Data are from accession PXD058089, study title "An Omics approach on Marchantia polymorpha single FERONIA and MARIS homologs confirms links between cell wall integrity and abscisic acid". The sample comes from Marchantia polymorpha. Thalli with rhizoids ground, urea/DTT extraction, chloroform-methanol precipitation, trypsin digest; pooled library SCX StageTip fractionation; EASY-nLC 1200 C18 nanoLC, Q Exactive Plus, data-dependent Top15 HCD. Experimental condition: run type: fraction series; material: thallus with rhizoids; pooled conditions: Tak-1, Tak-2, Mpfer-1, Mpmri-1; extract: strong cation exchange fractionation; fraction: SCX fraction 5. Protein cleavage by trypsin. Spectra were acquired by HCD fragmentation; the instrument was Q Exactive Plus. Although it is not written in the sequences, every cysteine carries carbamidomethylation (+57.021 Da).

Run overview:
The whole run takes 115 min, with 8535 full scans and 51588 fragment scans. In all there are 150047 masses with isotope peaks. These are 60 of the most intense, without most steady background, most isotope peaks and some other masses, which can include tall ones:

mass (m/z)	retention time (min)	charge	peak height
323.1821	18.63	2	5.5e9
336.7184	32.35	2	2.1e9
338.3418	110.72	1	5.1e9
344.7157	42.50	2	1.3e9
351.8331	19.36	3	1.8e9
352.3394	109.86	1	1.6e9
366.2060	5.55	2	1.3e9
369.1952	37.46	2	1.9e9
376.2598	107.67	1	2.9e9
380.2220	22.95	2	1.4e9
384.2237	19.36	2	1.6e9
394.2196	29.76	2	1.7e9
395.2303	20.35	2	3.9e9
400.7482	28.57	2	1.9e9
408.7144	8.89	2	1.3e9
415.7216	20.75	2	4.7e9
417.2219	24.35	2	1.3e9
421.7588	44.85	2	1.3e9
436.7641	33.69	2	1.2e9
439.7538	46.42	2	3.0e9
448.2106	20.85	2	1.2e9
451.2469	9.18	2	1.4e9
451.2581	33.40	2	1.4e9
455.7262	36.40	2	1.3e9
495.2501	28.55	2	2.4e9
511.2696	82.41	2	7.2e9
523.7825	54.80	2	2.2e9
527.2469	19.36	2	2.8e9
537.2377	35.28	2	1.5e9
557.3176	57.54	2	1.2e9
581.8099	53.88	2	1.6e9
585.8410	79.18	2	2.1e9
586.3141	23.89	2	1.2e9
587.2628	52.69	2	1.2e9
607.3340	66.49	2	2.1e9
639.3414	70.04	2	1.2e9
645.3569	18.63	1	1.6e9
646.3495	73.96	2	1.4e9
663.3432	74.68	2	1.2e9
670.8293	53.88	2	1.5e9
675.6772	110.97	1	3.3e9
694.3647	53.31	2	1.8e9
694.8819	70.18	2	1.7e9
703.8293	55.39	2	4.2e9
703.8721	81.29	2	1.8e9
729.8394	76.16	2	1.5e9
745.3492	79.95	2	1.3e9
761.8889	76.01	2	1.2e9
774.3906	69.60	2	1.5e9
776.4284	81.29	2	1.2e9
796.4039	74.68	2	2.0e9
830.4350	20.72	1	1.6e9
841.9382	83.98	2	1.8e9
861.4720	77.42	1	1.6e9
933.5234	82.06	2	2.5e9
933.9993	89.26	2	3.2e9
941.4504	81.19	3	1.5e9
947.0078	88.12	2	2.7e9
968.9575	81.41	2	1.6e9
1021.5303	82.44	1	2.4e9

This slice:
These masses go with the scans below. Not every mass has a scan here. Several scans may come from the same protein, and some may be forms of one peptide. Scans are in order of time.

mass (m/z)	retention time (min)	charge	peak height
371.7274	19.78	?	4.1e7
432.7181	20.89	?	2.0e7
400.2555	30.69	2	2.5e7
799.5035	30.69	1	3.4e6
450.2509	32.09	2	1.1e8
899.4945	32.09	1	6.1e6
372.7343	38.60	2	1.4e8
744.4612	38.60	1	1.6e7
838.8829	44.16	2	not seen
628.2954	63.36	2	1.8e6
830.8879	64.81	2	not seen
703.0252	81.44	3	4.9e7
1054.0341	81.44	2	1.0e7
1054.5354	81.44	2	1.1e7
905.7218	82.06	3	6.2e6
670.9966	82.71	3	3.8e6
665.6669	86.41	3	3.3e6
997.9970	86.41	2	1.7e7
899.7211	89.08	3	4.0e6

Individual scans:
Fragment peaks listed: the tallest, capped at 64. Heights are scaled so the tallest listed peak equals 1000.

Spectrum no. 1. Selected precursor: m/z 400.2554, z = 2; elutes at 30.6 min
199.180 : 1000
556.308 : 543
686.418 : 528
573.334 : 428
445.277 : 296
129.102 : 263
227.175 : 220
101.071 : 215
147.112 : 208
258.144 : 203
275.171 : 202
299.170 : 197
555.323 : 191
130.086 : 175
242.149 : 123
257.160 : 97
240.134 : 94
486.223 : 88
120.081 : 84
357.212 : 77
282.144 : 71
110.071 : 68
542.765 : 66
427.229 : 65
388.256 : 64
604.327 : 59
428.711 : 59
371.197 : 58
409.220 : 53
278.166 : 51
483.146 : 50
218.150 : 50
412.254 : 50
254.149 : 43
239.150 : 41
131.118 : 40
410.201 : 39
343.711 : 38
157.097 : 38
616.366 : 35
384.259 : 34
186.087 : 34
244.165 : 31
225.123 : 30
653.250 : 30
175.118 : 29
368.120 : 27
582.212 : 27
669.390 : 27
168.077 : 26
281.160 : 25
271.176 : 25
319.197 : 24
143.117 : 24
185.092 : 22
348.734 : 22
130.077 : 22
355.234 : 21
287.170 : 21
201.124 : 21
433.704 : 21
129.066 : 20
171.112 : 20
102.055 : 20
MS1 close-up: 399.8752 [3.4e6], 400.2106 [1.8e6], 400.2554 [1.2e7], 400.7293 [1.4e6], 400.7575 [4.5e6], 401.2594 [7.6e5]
Leading candidate: ILQGIQK
Confidence: 99%
From: NAD-dependent epimerase/dehydratase domain-containing protein (AXG93_3105s1010, A0A176WLD9)
Annotation: 101.071: imm. Q; 129.102: y1-H2O; 130.086: y1-NH3; 143.117: GI-CO internal; 147.112: y1; 171.112: GI internal; 186.087: QG internal; 199.180: a2; 227.175: b2; 242.149: LQ internal; 257.160: y2-H2O; 258.144: y2-NH3; 275.171: y2; 287.170: y5(2+); 299.170: LQG internal; 343.711: y6(2+); 355.234: b3; 384.259: a4; 388.256: y3; 412.254: b4; 427.229: QGIQ internal; 445.277: y4; 556.308: y5-NH3; 573.334: y5; 669.390: y6-NH3; 686.418: y6

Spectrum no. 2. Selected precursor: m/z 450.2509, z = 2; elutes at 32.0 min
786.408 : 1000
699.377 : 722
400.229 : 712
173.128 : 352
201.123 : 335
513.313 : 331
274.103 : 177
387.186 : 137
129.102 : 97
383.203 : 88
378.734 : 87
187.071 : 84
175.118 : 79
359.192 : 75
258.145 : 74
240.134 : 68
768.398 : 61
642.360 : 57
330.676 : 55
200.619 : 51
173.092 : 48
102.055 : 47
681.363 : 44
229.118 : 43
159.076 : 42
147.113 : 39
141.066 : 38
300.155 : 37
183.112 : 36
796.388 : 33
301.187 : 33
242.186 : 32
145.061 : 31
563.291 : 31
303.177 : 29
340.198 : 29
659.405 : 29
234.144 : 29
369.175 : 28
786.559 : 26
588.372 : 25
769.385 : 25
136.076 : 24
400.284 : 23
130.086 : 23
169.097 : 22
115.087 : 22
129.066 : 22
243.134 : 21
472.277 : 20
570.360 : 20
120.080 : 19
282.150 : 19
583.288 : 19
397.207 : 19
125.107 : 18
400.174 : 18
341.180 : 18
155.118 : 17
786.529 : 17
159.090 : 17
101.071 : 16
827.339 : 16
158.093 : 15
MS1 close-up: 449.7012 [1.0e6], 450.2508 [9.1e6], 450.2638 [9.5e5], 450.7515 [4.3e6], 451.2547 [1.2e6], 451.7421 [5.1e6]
Leading candidate: ISGELPAGR
Confidence: 99%
From: Membrane-associated 30 kDa protein, chloroplastic (Mp_5g20680, A0AAF6BKH2)
Annotation: 101.071: AG-CO internal; 102.055: imm. E; 129.066: AG internal; 145.061: SG internal; 158.093: y1-NH3; 159.076: GE-CO internal; 169.097: PA internal; 173.128: a2; 175.118: y1; 183.112: b2-H2O; 187.071: GE internal; 200.619: y4(2+); 201.123: b2; 240.134: b3-H2O; 243.134: EL internal; 258.145: b3; 274.103: SGE internal; 300.155: GEL internal; 303.177: y3; 359.192: a4; 369.175: b4-H2O; 383.203: y4-NH3; 387.186: b4; 397.207: GELP internal; 400.229: y4; 513.313: y5; 642.360: y6; 681.363: y7-H2O; 699.377: y7; 768.398: y8-H2O; 769.385: y8-NH3; 786.408: y8

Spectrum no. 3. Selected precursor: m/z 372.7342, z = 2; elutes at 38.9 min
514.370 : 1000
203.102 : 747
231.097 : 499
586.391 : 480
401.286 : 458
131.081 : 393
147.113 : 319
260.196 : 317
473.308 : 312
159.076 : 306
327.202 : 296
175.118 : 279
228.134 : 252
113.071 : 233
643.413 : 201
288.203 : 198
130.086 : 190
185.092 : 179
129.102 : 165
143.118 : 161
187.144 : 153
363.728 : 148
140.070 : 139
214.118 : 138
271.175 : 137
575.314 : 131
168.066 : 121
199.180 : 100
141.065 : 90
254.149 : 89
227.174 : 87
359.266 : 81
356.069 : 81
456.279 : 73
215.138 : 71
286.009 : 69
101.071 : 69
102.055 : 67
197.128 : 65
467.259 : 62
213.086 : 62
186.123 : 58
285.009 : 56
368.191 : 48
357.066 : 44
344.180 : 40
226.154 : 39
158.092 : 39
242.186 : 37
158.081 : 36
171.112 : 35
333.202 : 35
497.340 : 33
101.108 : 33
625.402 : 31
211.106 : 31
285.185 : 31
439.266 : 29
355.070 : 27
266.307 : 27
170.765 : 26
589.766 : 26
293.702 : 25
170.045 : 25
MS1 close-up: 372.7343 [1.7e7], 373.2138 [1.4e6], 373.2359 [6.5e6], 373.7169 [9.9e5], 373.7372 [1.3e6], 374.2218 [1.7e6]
Leading candidate: GTLNVLK
Confidence: 85%
Close rivals: anything else (15%)
From: NAD-dependent epimerase/dehydratase domain-containing protein (AXG93_3105s1010, A0A176WLD9)
Annotation: 101.108: imm. K; 129.102: y1-H2O; 130.086: y1-NH3; 131.081: a2; 141.065: b2-H2O; 147.113: y1; 159.076: b2; 242.186: y2-H2O; 254.149: b3-H2O; 260.196: y2; 285.185: y5-NH3(2+); 293.702: y5(2+); 327.202: LNV internal; 359.266: y3; 363.728: precursor-H2O(2+); 368.191: b4-H2O; 456.279: y4-NH3; 467.259: b5-H2O; 473.308: y4; 586.391: y5

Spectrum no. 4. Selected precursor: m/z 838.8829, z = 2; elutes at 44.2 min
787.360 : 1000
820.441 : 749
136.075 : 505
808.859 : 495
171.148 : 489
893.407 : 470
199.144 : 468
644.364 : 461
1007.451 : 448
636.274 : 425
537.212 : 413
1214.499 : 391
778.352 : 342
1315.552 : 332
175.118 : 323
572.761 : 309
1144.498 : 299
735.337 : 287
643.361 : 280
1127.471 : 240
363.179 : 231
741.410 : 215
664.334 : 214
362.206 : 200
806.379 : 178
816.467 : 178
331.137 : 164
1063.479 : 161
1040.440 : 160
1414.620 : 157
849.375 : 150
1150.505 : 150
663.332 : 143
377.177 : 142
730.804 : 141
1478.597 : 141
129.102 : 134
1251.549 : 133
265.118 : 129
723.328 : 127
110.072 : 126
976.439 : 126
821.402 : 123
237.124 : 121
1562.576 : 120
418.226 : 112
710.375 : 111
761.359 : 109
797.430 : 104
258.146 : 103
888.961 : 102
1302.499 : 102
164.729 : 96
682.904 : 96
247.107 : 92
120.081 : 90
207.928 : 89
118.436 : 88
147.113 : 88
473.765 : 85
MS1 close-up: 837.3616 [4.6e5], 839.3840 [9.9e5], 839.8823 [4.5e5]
Leading candidate: VVYTSSM[Oxidation]SAVVCSDR
Confidence: 99%
From: NAD-dependent epimerase/dehydratase domain-containing protein (AXG93_3105s1010, A0A176WLD9)
Annotation: 136.075: imm. Y; 171.148: a2; 175.118: y1; 199.144: b2; 362.206: b3; 377.177: y3; 537.212: y4; 636.274: y5; 730.804: y13-H2O(2+); 735.337: y6; 806.379: y7; 893.407: y8; 976.439: y9-CH4SO; 1040.440: y9; 1063.479: y10-CH4SO; 1127.471: y10; 1150.505: y11-CH4SO; 1214.499: y11; 1251.549: y12-CH4SO; 1315.552: y12; 1414.620: y13-CH4SO; 1478.597: y13

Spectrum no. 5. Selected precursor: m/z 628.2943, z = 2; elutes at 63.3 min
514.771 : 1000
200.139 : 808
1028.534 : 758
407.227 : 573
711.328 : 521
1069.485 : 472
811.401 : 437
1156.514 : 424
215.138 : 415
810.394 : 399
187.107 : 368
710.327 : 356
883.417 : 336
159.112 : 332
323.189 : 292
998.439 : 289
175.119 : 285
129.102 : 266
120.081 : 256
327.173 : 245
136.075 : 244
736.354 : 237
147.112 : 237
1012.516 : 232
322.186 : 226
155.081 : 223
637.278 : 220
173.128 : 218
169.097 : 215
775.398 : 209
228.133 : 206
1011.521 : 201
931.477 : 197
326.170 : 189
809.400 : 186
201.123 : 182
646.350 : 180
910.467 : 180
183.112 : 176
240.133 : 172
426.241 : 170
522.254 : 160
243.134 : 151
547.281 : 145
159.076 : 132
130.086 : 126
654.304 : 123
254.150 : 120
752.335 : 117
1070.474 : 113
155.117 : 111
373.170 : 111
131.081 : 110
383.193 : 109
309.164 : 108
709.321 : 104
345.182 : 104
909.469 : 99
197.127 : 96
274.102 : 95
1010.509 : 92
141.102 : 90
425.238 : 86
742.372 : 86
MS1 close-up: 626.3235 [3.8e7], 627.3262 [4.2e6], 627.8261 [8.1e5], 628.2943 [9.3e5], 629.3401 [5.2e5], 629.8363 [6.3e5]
Leading candidate: VSADFVDDPYK
Confidence: 99%
From: NAD-dependent epimerase/dehydratase domain-containing protein (AXG93_3105s1010, A0A176WLD9)
Annotation: 120.081: imm. F; 129.102: y1-H2O; 130.086: y1-NH3; 136.075: imm. Y; 147.112: y1; 159.112: a2; 169.097: b2-H2O; 187.107: b2; 240.133: b3-H2O; 274.102: SAD internal; 373.170: b4; 407.227: y3; 522.254: y4; 637.278: y5; 736.354: y6; 883.417: y7; 998.439: y8; 1069.485: y9; 1156.514: y10

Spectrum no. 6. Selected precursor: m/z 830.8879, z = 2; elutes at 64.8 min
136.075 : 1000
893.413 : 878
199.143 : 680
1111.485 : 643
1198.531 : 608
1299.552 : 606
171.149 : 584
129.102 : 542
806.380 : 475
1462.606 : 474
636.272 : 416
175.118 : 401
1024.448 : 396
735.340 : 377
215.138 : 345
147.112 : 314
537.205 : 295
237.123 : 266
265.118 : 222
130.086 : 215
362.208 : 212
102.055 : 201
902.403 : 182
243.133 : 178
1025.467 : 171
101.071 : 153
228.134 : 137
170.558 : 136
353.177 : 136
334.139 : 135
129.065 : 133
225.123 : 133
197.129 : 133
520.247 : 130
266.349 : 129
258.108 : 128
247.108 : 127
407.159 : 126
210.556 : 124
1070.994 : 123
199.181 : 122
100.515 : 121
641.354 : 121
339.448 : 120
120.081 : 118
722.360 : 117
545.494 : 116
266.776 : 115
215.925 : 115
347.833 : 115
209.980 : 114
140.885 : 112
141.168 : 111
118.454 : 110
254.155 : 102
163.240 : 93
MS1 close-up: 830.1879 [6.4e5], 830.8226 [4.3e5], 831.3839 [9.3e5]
Against scan 4, the neutral mass is about 15.99 Da lighter. Shared peaks include that scan's b2, b3, y1, y4, y5, y6, y7 and y8. Moved by the same mass: that scan's y9 to 1024.448, y10 to 1111.485, y11 to 1198.531, y12 to 1299.552, y13 to 1462.606.
Leading candidate: VVYTSSMSAVVCSDR
Confidence: 99%
From: NAD-dependent epimerase/dehydratase domain-containing protein (AXG93_3105s1010, A0A176WLD9)
Annotation: 136.075: imm. Y; 171.149: a2; 175.118: y1; 199.143: b2; 237.123: YT-CO internal; 247.108: YT-H2O internal; 265.118: YT internal; 362.208: b3; 407.159: TSSM internal; 537.205: y4; 636.272: y5; 735.340: y6; 806.380: y7; 893.413: y8; 1024.448: y9; 1111.485: y10; 1198.531: y11; 1299.552: y12; 1462.606: y13

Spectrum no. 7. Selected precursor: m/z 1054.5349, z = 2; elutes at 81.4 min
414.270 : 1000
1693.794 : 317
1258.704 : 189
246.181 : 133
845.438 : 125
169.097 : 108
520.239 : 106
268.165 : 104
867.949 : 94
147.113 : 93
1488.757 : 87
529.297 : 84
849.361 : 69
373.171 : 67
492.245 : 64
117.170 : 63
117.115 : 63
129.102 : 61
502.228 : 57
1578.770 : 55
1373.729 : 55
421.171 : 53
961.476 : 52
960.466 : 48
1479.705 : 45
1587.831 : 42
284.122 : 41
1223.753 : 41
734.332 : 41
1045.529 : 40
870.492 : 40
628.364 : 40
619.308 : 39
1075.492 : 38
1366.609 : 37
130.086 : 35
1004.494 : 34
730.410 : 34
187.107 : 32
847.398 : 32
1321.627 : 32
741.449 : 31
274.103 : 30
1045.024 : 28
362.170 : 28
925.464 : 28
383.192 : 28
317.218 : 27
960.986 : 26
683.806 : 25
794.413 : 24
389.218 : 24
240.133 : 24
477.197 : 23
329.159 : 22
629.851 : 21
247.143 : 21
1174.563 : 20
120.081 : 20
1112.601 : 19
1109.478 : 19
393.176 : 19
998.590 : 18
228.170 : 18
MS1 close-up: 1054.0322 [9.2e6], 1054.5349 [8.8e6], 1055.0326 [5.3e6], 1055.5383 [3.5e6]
Leading candidate: VSADFVDDPYKEIVDPAVK via the M+1 peak
Confidence: 99%
From: NAD-dependent epimerase/dehydratase domain-containing protein (AXG93_3105s1010, A0A176WLD9)
Annotation: 120.081: imm. F; 129.102: y1-H2O; 130.086: y1-NH3; 147.113: y1; 169.097: b2-H2O; 187.107: b2; 228.170: y2-H2O; 240.133: b3-H2O; 246.181: y2; 247.143: FV internal; 268.165: PAV internal; 274.103: SAD internal; 284.122: DPA internal; 317.218: y3; 362.170: DFV internal; 373.171: b4; 383.192: VDPA internal; 389.218: PYK internal; 414.270: y4; 421.171: SADF internal; 477.197: DFVD internal; 492.245: a5; 502.228: b5-H2O; 520.239: b5; 529.297: y5; 619.308: b6; 628.364: y6; 629.851: y11(2+); 683.806: b12(2+); 730.410: PYKEIV internal; 734.332: b7; 741.449: y7; 794.413: y14(2+); 847.398: b15(2+); 849.361: b8; 867.949: y15(2+); 870.492: y8; 925.464: y16(2+); 960.986: y17(2+); 998.590: y9; 1004.494: y18(2+); 1045.024: precursor-H2O(2+); 1045.529: precursor-H2O(2+) iso1; 1109.478: b10; 1258.704: y11; 1366.609: b12; 1373.729: y12; 1479.705: b13; 1488.757: y13; 1578.770: b14; 1587.831: y14; 1693.794: b15

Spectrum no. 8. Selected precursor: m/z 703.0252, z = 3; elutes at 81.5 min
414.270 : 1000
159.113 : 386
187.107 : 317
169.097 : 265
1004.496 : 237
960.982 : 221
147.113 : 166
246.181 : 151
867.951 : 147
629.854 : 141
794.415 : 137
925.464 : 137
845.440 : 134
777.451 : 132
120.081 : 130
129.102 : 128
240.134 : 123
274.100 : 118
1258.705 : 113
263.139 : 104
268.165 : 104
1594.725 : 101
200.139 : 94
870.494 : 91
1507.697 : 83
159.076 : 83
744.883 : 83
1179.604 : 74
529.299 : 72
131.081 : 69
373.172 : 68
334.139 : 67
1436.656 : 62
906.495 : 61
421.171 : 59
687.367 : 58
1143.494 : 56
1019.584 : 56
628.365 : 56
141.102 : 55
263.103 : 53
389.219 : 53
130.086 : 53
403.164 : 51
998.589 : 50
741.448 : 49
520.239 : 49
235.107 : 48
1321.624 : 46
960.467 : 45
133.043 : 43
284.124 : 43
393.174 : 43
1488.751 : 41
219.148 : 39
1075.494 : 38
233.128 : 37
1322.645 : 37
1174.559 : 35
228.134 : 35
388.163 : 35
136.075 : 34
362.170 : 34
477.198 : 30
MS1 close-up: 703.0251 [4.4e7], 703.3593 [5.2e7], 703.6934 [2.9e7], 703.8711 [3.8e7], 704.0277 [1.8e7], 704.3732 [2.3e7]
Compared with scan 5, this peptide measures about 851.48 Da heavier. The peaks in common include scan 5's b2, b4 and y1. Moved by the same mass: that scan's y3 to 1258.705 (y11 here), y5 to 1488.751 (y13 here).
Leading candidate: VSADFVDDPYKEIVDPAVK
Confidence: 99%
From: NAD-dependent epimerase/dehydratase domain-containing protein (AXG93_3105s1010, A0A176WLD9)
Annotation: 120.081: imm. F; 129.102: y1-H2O; 130.086: y1-NH3; 131.081: SA-CO internal; 136.075: imm. Y; 147.113: y1; 159.076: SA internal; 159.113: y3(2+); 169.097: b2-H2O; 187.107: b2; 235.107: DF-CO internal; 240.134: b3-H2O; 246.181: y2; 263.103: DF internal; 268.165: PAV internal; 274.100: SAD internal; 284.124: DPA internal; 334.139: ADF internal; 362.170: DFV internal; 373.172: b4; 389.219: PYK internal; 414.270: y4; 421.171: SADF internal; 477.198: DFVD internal; 520.239: b5; 529.299: y5; 628.365: y6; 629.854: y11(2+); 687.367: y12(2+); 741.448: y7; 744.883: y13(2+); 794.415: y14(2+); 867.951: y15(2+); 870.494: y8; 925.464: y16(2+); 960.982: y17(2+); 998.589: y9; 1004.496: y18(2+); 1258.705: y11; 1488.751: y13
Probable co-eluting peptide: NLCLEPTSFVVK, charge 2, m/z 703.87; its peaks: 228.134: b2; 388.163: b3; 777.451: y7; 906.495: y8; 1179.604: y10

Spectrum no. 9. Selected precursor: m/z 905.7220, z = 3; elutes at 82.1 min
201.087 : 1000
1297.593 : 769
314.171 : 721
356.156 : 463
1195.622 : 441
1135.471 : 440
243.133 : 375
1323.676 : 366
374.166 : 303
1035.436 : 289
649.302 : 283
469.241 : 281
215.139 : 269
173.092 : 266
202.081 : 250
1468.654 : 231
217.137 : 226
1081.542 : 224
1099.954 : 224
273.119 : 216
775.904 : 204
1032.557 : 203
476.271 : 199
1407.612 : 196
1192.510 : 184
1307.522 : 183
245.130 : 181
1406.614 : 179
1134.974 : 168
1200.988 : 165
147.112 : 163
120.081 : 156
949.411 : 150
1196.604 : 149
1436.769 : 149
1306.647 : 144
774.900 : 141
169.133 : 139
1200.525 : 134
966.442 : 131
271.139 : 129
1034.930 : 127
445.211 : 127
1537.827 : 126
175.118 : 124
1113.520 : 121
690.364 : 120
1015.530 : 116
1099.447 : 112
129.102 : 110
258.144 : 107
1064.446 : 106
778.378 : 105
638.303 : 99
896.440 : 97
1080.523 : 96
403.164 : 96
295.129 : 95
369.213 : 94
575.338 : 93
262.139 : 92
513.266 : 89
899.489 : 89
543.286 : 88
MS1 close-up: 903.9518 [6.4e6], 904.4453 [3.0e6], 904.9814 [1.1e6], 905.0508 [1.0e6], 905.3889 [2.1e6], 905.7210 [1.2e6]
Leading candidate: AELMAEGDFDEVVDGADCVM[Oxidation]HTASK via the M+2 peak
Confidence: 99%
From: NAD-dependent epimerase/dehydratase domain-containing protein (AXG93_3105s1010, A0A176WLD9)
Annotation: 120.081: imm. F; 129.102: y1-H2O; 147.112: y1; 173.092: a2; 201.087: b2; 314.171: b3; 445.211: b4; 543.286: y5; 949.411: y8; 1034.930: y19(2+); 1035.436: y19(2+) iso1; 1064.446: y9; 1099.447: y20(2+); 1099.954: y20(2+) iso1; 1134.974: y21(2+); 1135.471: y10; 1192.510: y11; 1307.522: b12; 1406.614: b13; 1407.612: b13 iso1

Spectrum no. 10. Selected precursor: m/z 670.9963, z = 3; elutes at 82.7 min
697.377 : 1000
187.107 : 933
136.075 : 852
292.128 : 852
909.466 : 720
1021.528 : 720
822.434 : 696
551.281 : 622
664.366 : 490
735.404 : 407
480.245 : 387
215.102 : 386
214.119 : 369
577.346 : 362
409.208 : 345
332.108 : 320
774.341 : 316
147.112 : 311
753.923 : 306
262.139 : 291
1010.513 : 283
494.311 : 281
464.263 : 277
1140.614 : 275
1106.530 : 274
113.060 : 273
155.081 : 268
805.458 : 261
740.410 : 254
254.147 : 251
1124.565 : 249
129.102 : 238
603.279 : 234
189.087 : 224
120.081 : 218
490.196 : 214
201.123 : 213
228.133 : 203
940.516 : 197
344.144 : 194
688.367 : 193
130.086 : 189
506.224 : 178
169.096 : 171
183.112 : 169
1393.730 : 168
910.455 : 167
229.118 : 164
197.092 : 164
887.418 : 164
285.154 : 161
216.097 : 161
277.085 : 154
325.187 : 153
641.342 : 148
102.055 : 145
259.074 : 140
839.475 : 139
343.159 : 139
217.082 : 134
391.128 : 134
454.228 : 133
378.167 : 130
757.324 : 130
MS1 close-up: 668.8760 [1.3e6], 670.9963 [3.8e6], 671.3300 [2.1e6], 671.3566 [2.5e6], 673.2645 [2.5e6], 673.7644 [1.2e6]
Leading candidate: VNEM[Oxidation]LGNINTSSALAAFDK
Confidence: 99%
From: Membrane-associated 30 kDa protein, chloroplastic (Mp_5g20680, A0AAF6BKH2)
Annotation: 102.055: imm. E; 120.081: imm. F; 129.102: y1-H2O; 130.086: y1-NH3; 147.112: y1; 197.092: b2-NH3; 214.119: b2; 262.139: y2; 285.154: LGN internal; 343.159: b3; 391.128: NEM[Oxidation] internal; 409.208: y3; 480.245: y4; 490.196: b4; 551.281: y5; 603.279: b5; 664.366: y6; 735.404: y7; 757.324: b7-NH3; 774.341: b7; 822.434: y8; 909.466: y9; 1010.513: y10; 1124.565: y11

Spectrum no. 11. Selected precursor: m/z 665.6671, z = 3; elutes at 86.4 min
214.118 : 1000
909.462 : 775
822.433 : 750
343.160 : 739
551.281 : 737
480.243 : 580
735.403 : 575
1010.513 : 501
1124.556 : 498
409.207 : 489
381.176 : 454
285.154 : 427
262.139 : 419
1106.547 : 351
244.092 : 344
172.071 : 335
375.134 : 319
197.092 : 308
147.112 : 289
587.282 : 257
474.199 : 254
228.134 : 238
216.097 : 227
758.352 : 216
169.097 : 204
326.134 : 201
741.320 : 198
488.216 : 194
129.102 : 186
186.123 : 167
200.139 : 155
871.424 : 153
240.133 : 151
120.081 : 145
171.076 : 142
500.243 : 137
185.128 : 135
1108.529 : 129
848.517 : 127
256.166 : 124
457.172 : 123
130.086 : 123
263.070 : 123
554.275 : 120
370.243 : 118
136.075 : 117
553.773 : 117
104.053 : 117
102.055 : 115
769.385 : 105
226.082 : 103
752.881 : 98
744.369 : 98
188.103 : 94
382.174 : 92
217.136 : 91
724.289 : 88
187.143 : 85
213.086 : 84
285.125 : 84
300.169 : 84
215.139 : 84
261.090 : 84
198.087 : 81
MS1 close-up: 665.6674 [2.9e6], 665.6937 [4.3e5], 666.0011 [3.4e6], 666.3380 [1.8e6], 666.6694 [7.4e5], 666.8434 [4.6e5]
Relative to scan 10, this peptide measures about 15.99 Da lighter. Recurring here: scan 10's y3, y4, y5, y7, y8, y9, y10 and y11. Moved by the same mass: scan 10's b4 to 474.199, b5 to 587.282, b7 to 758.352.
Leading candidate: VNEMLGNINTSSALAAFDK
Confidence: 99%
From: Membrane-associated 30 kDa protein, chloroplastic (Mp_5g20680, A0AAF6BKH2)
Annotation: 102.055: imm. E; 104.053: imm. M; 120.081: imm. F; 129.102: y1-H2O; 130.086: y1-NH3; 147.112: y1; 172.071: GN internal; 185.128: AL internal; 186.123: a2; 188.103: NT-CO internal; 197.092: b2-NH3; 198.087: NT-H2O internal; 200.139: NI-CO internal; 214.118: b2; 216.097: NT internal; 226.082: NE-H2O internal; 228.134: NI internal; 244.092: NE internal; 256.166: ALA internal; 261.090: EM internal; 262.139: y2; 285.154: LGN internal; 326.134: b3-NH3; 343.160: b3; 375.134: NEM internal; 409.207: y3; 457.172: b4-NH3; 474.199: b4; 480.243: y4; 488.216: NEML internal; 551.281: y5; 553.773: y11-H2O(2+); 554.275: y11-H2O(2+) iso1; 587.282: b5; 735.403: y7; 741.320: b7-NH3; 752.881: y15-NH3(2+); 758.352: b7; 822.433: y8; 871.424: b8; 909.462: y9; 1010.513: y10; 1106.547: y11-H2O; 1124.556: y11

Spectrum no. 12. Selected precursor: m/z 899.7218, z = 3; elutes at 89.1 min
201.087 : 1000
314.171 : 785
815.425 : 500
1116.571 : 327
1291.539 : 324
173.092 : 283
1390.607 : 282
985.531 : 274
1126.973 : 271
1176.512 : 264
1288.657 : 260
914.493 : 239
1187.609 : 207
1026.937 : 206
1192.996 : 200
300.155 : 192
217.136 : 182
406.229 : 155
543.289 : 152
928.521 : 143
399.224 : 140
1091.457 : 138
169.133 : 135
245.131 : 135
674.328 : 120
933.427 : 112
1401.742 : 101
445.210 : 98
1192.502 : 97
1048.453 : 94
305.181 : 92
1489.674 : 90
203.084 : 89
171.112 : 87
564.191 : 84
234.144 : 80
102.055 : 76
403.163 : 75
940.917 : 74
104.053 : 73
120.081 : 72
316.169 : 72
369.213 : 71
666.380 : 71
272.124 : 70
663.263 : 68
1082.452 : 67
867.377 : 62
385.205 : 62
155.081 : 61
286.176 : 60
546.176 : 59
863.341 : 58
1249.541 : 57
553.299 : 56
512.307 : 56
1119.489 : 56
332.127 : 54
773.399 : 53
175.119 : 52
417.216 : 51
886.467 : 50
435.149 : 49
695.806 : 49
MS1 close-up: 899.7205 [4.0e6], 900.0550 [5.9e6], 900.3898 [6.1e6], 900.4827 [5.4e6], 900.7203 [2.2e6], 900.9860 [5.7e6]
Leading candidate: AELMAEGDFDEVVDGADCVMHTASK
Confidence: 99%
From: NAD-dependent epimerase/dehydratase domain-containing protein (AXG93_3105s1010, A0A176WLD9)
Annotation: 102.055: imm. E; 104.053: imm. M; 120.081: imm. F; 173.092: a2; 201.087: b2; 203.084: MA internal; 217.136: LM-CO internal; 234.144: y2; 245.131: LM internal; 272.124: VDG internal; 286.176: a3; 305.181: y3; 314.171: b3; 316.169: LMA internal; 332.127: MAE internal; 406.229: y4; 417.216: a4; 435.149: GDFD internal; 445.210: b4; 543.289: y5; 674.328: y6; 695.806: y13(2+); 773.399: y7; 867.377: y16(2+); 933.427: y8; 940.917: y17(2+); 1026.937: y19(2+); 1048.453: y9; 1082.452: y20-H2O(2+); 1091.457: y20(2+); 1119.489: y10; 1126.973: y21(2+); 1176.512: y11; 1192.502: y22(2+); 1192.996: y22(2+) iso1; 1291.539: y12; 1390.607: y13; 1489.674: y14

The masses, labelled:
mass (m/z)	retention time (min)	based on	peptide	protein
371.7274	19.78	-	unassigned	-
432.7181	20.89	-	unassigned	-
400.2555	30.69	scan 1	ILQGIQK	NAD-dependent epimerase/dehydratase domain-containing protein (A0A176WLD9)
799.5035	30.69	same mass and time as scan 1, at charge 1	ILQGIQK	NAD-dependent epimerase/dehydratase domain-containing protein (A0A176WLD9)
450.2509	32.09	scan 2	ISGELPAGR	Membrane-associated 30 kDa protein, chloroplastic (A0AAF6BKH2)
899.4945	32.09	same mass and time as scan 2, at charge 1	ISGELPAGR	Membrane-associated 30 kDa protein, chloroplastic (A0AAF6BKH2)
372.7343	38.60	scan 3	GTLNVLK	NAD-dependent epimerase/dehydratase domain-containing protein (A0A176WLD9)
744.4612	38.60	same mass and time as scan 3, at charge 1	GTLNVLK	NAD-dependent epimerase/dehydratase domain-containing protein (A0A176WLD9)
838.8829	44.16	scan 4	VVYTSSM[Oxidation]SAVVCSDR	NAD-dependent epimerase/dehydratase domain-containing protein (A0A176WLD9)
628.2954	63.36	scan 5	VSADFVDDPYK	NAD-dependent epimerase/dehydratase domain-containing protein (A0A176WLD9)
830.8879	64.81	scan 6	VVYTSSMSAVVCSDR	NAD-dependent epimerase/dehydratase domain-containing protein (A0A176WLD9)
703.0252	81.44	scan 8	VSADFVDDPYKEIVDPAVK	NAD-dependent epimerase/dehydratase domain-containing protein (A0A176WLD9)
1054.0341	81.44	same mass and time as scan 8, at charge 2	VSADFVDDPYKEIVDPAVK	NAD-dependent epimerase/dehydratase domain-containing protein (A0A176WLD9)
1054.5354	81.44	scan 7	VSADFVDDPYKEIVDPAVK via the M+1 peak	NAD-dependent epimerase/dehydratase domain-containing protein (A0A176WLD9)
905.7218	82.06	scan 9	AELMAEGDFDEVVDGADCVM[Oxidation]HTASK via the M+2 peak	NAD-dependent epimerase/dehydratase domain-containing protein (A0A176WLD9)
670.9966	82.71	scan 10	VNEM[Oxidation]LGNINTSSALAAFDK	Membrane-associated 30 kDa protein, chloroplastic (A0AAF6BKH2)
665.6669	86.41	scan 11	VNEMLGNINTSSALAAFDK	Membrane-associated 30 kDa protein, chloroplastic (A0AAF6BKH2)
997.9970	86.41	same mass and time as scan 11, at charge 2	VNEMLGNINTSSALAAFDK	Membrane-associated 30 kDa protein, chloroplastic (A0AAF6BKH2)
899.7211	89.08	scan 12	AELMAEGDFDEVVDGADCVMHTASK	NAD-dependent epimerase/dehydratase domain-containing protein (A0A176WLD9)

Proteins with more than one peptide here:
- Scans 1, 3, 4, 5, 6, 7, 8, 9 and 12: 6 peptides of NAD-dependent epimerase/dehydratase domain-containing protein (AXG93_3105s1010, A0A176WLD9). These scans cover residues 75-125, 136-150 and 227-233 of its 347 residues.
- Scans 2, 10 and 11: 2 peptides of Membrane-associated 30 kDa protein, chloroplastic (Mp_5g20680, A0AAF6BKH2). These scans cover residues 252-270 and 323-331 of its 364 residues.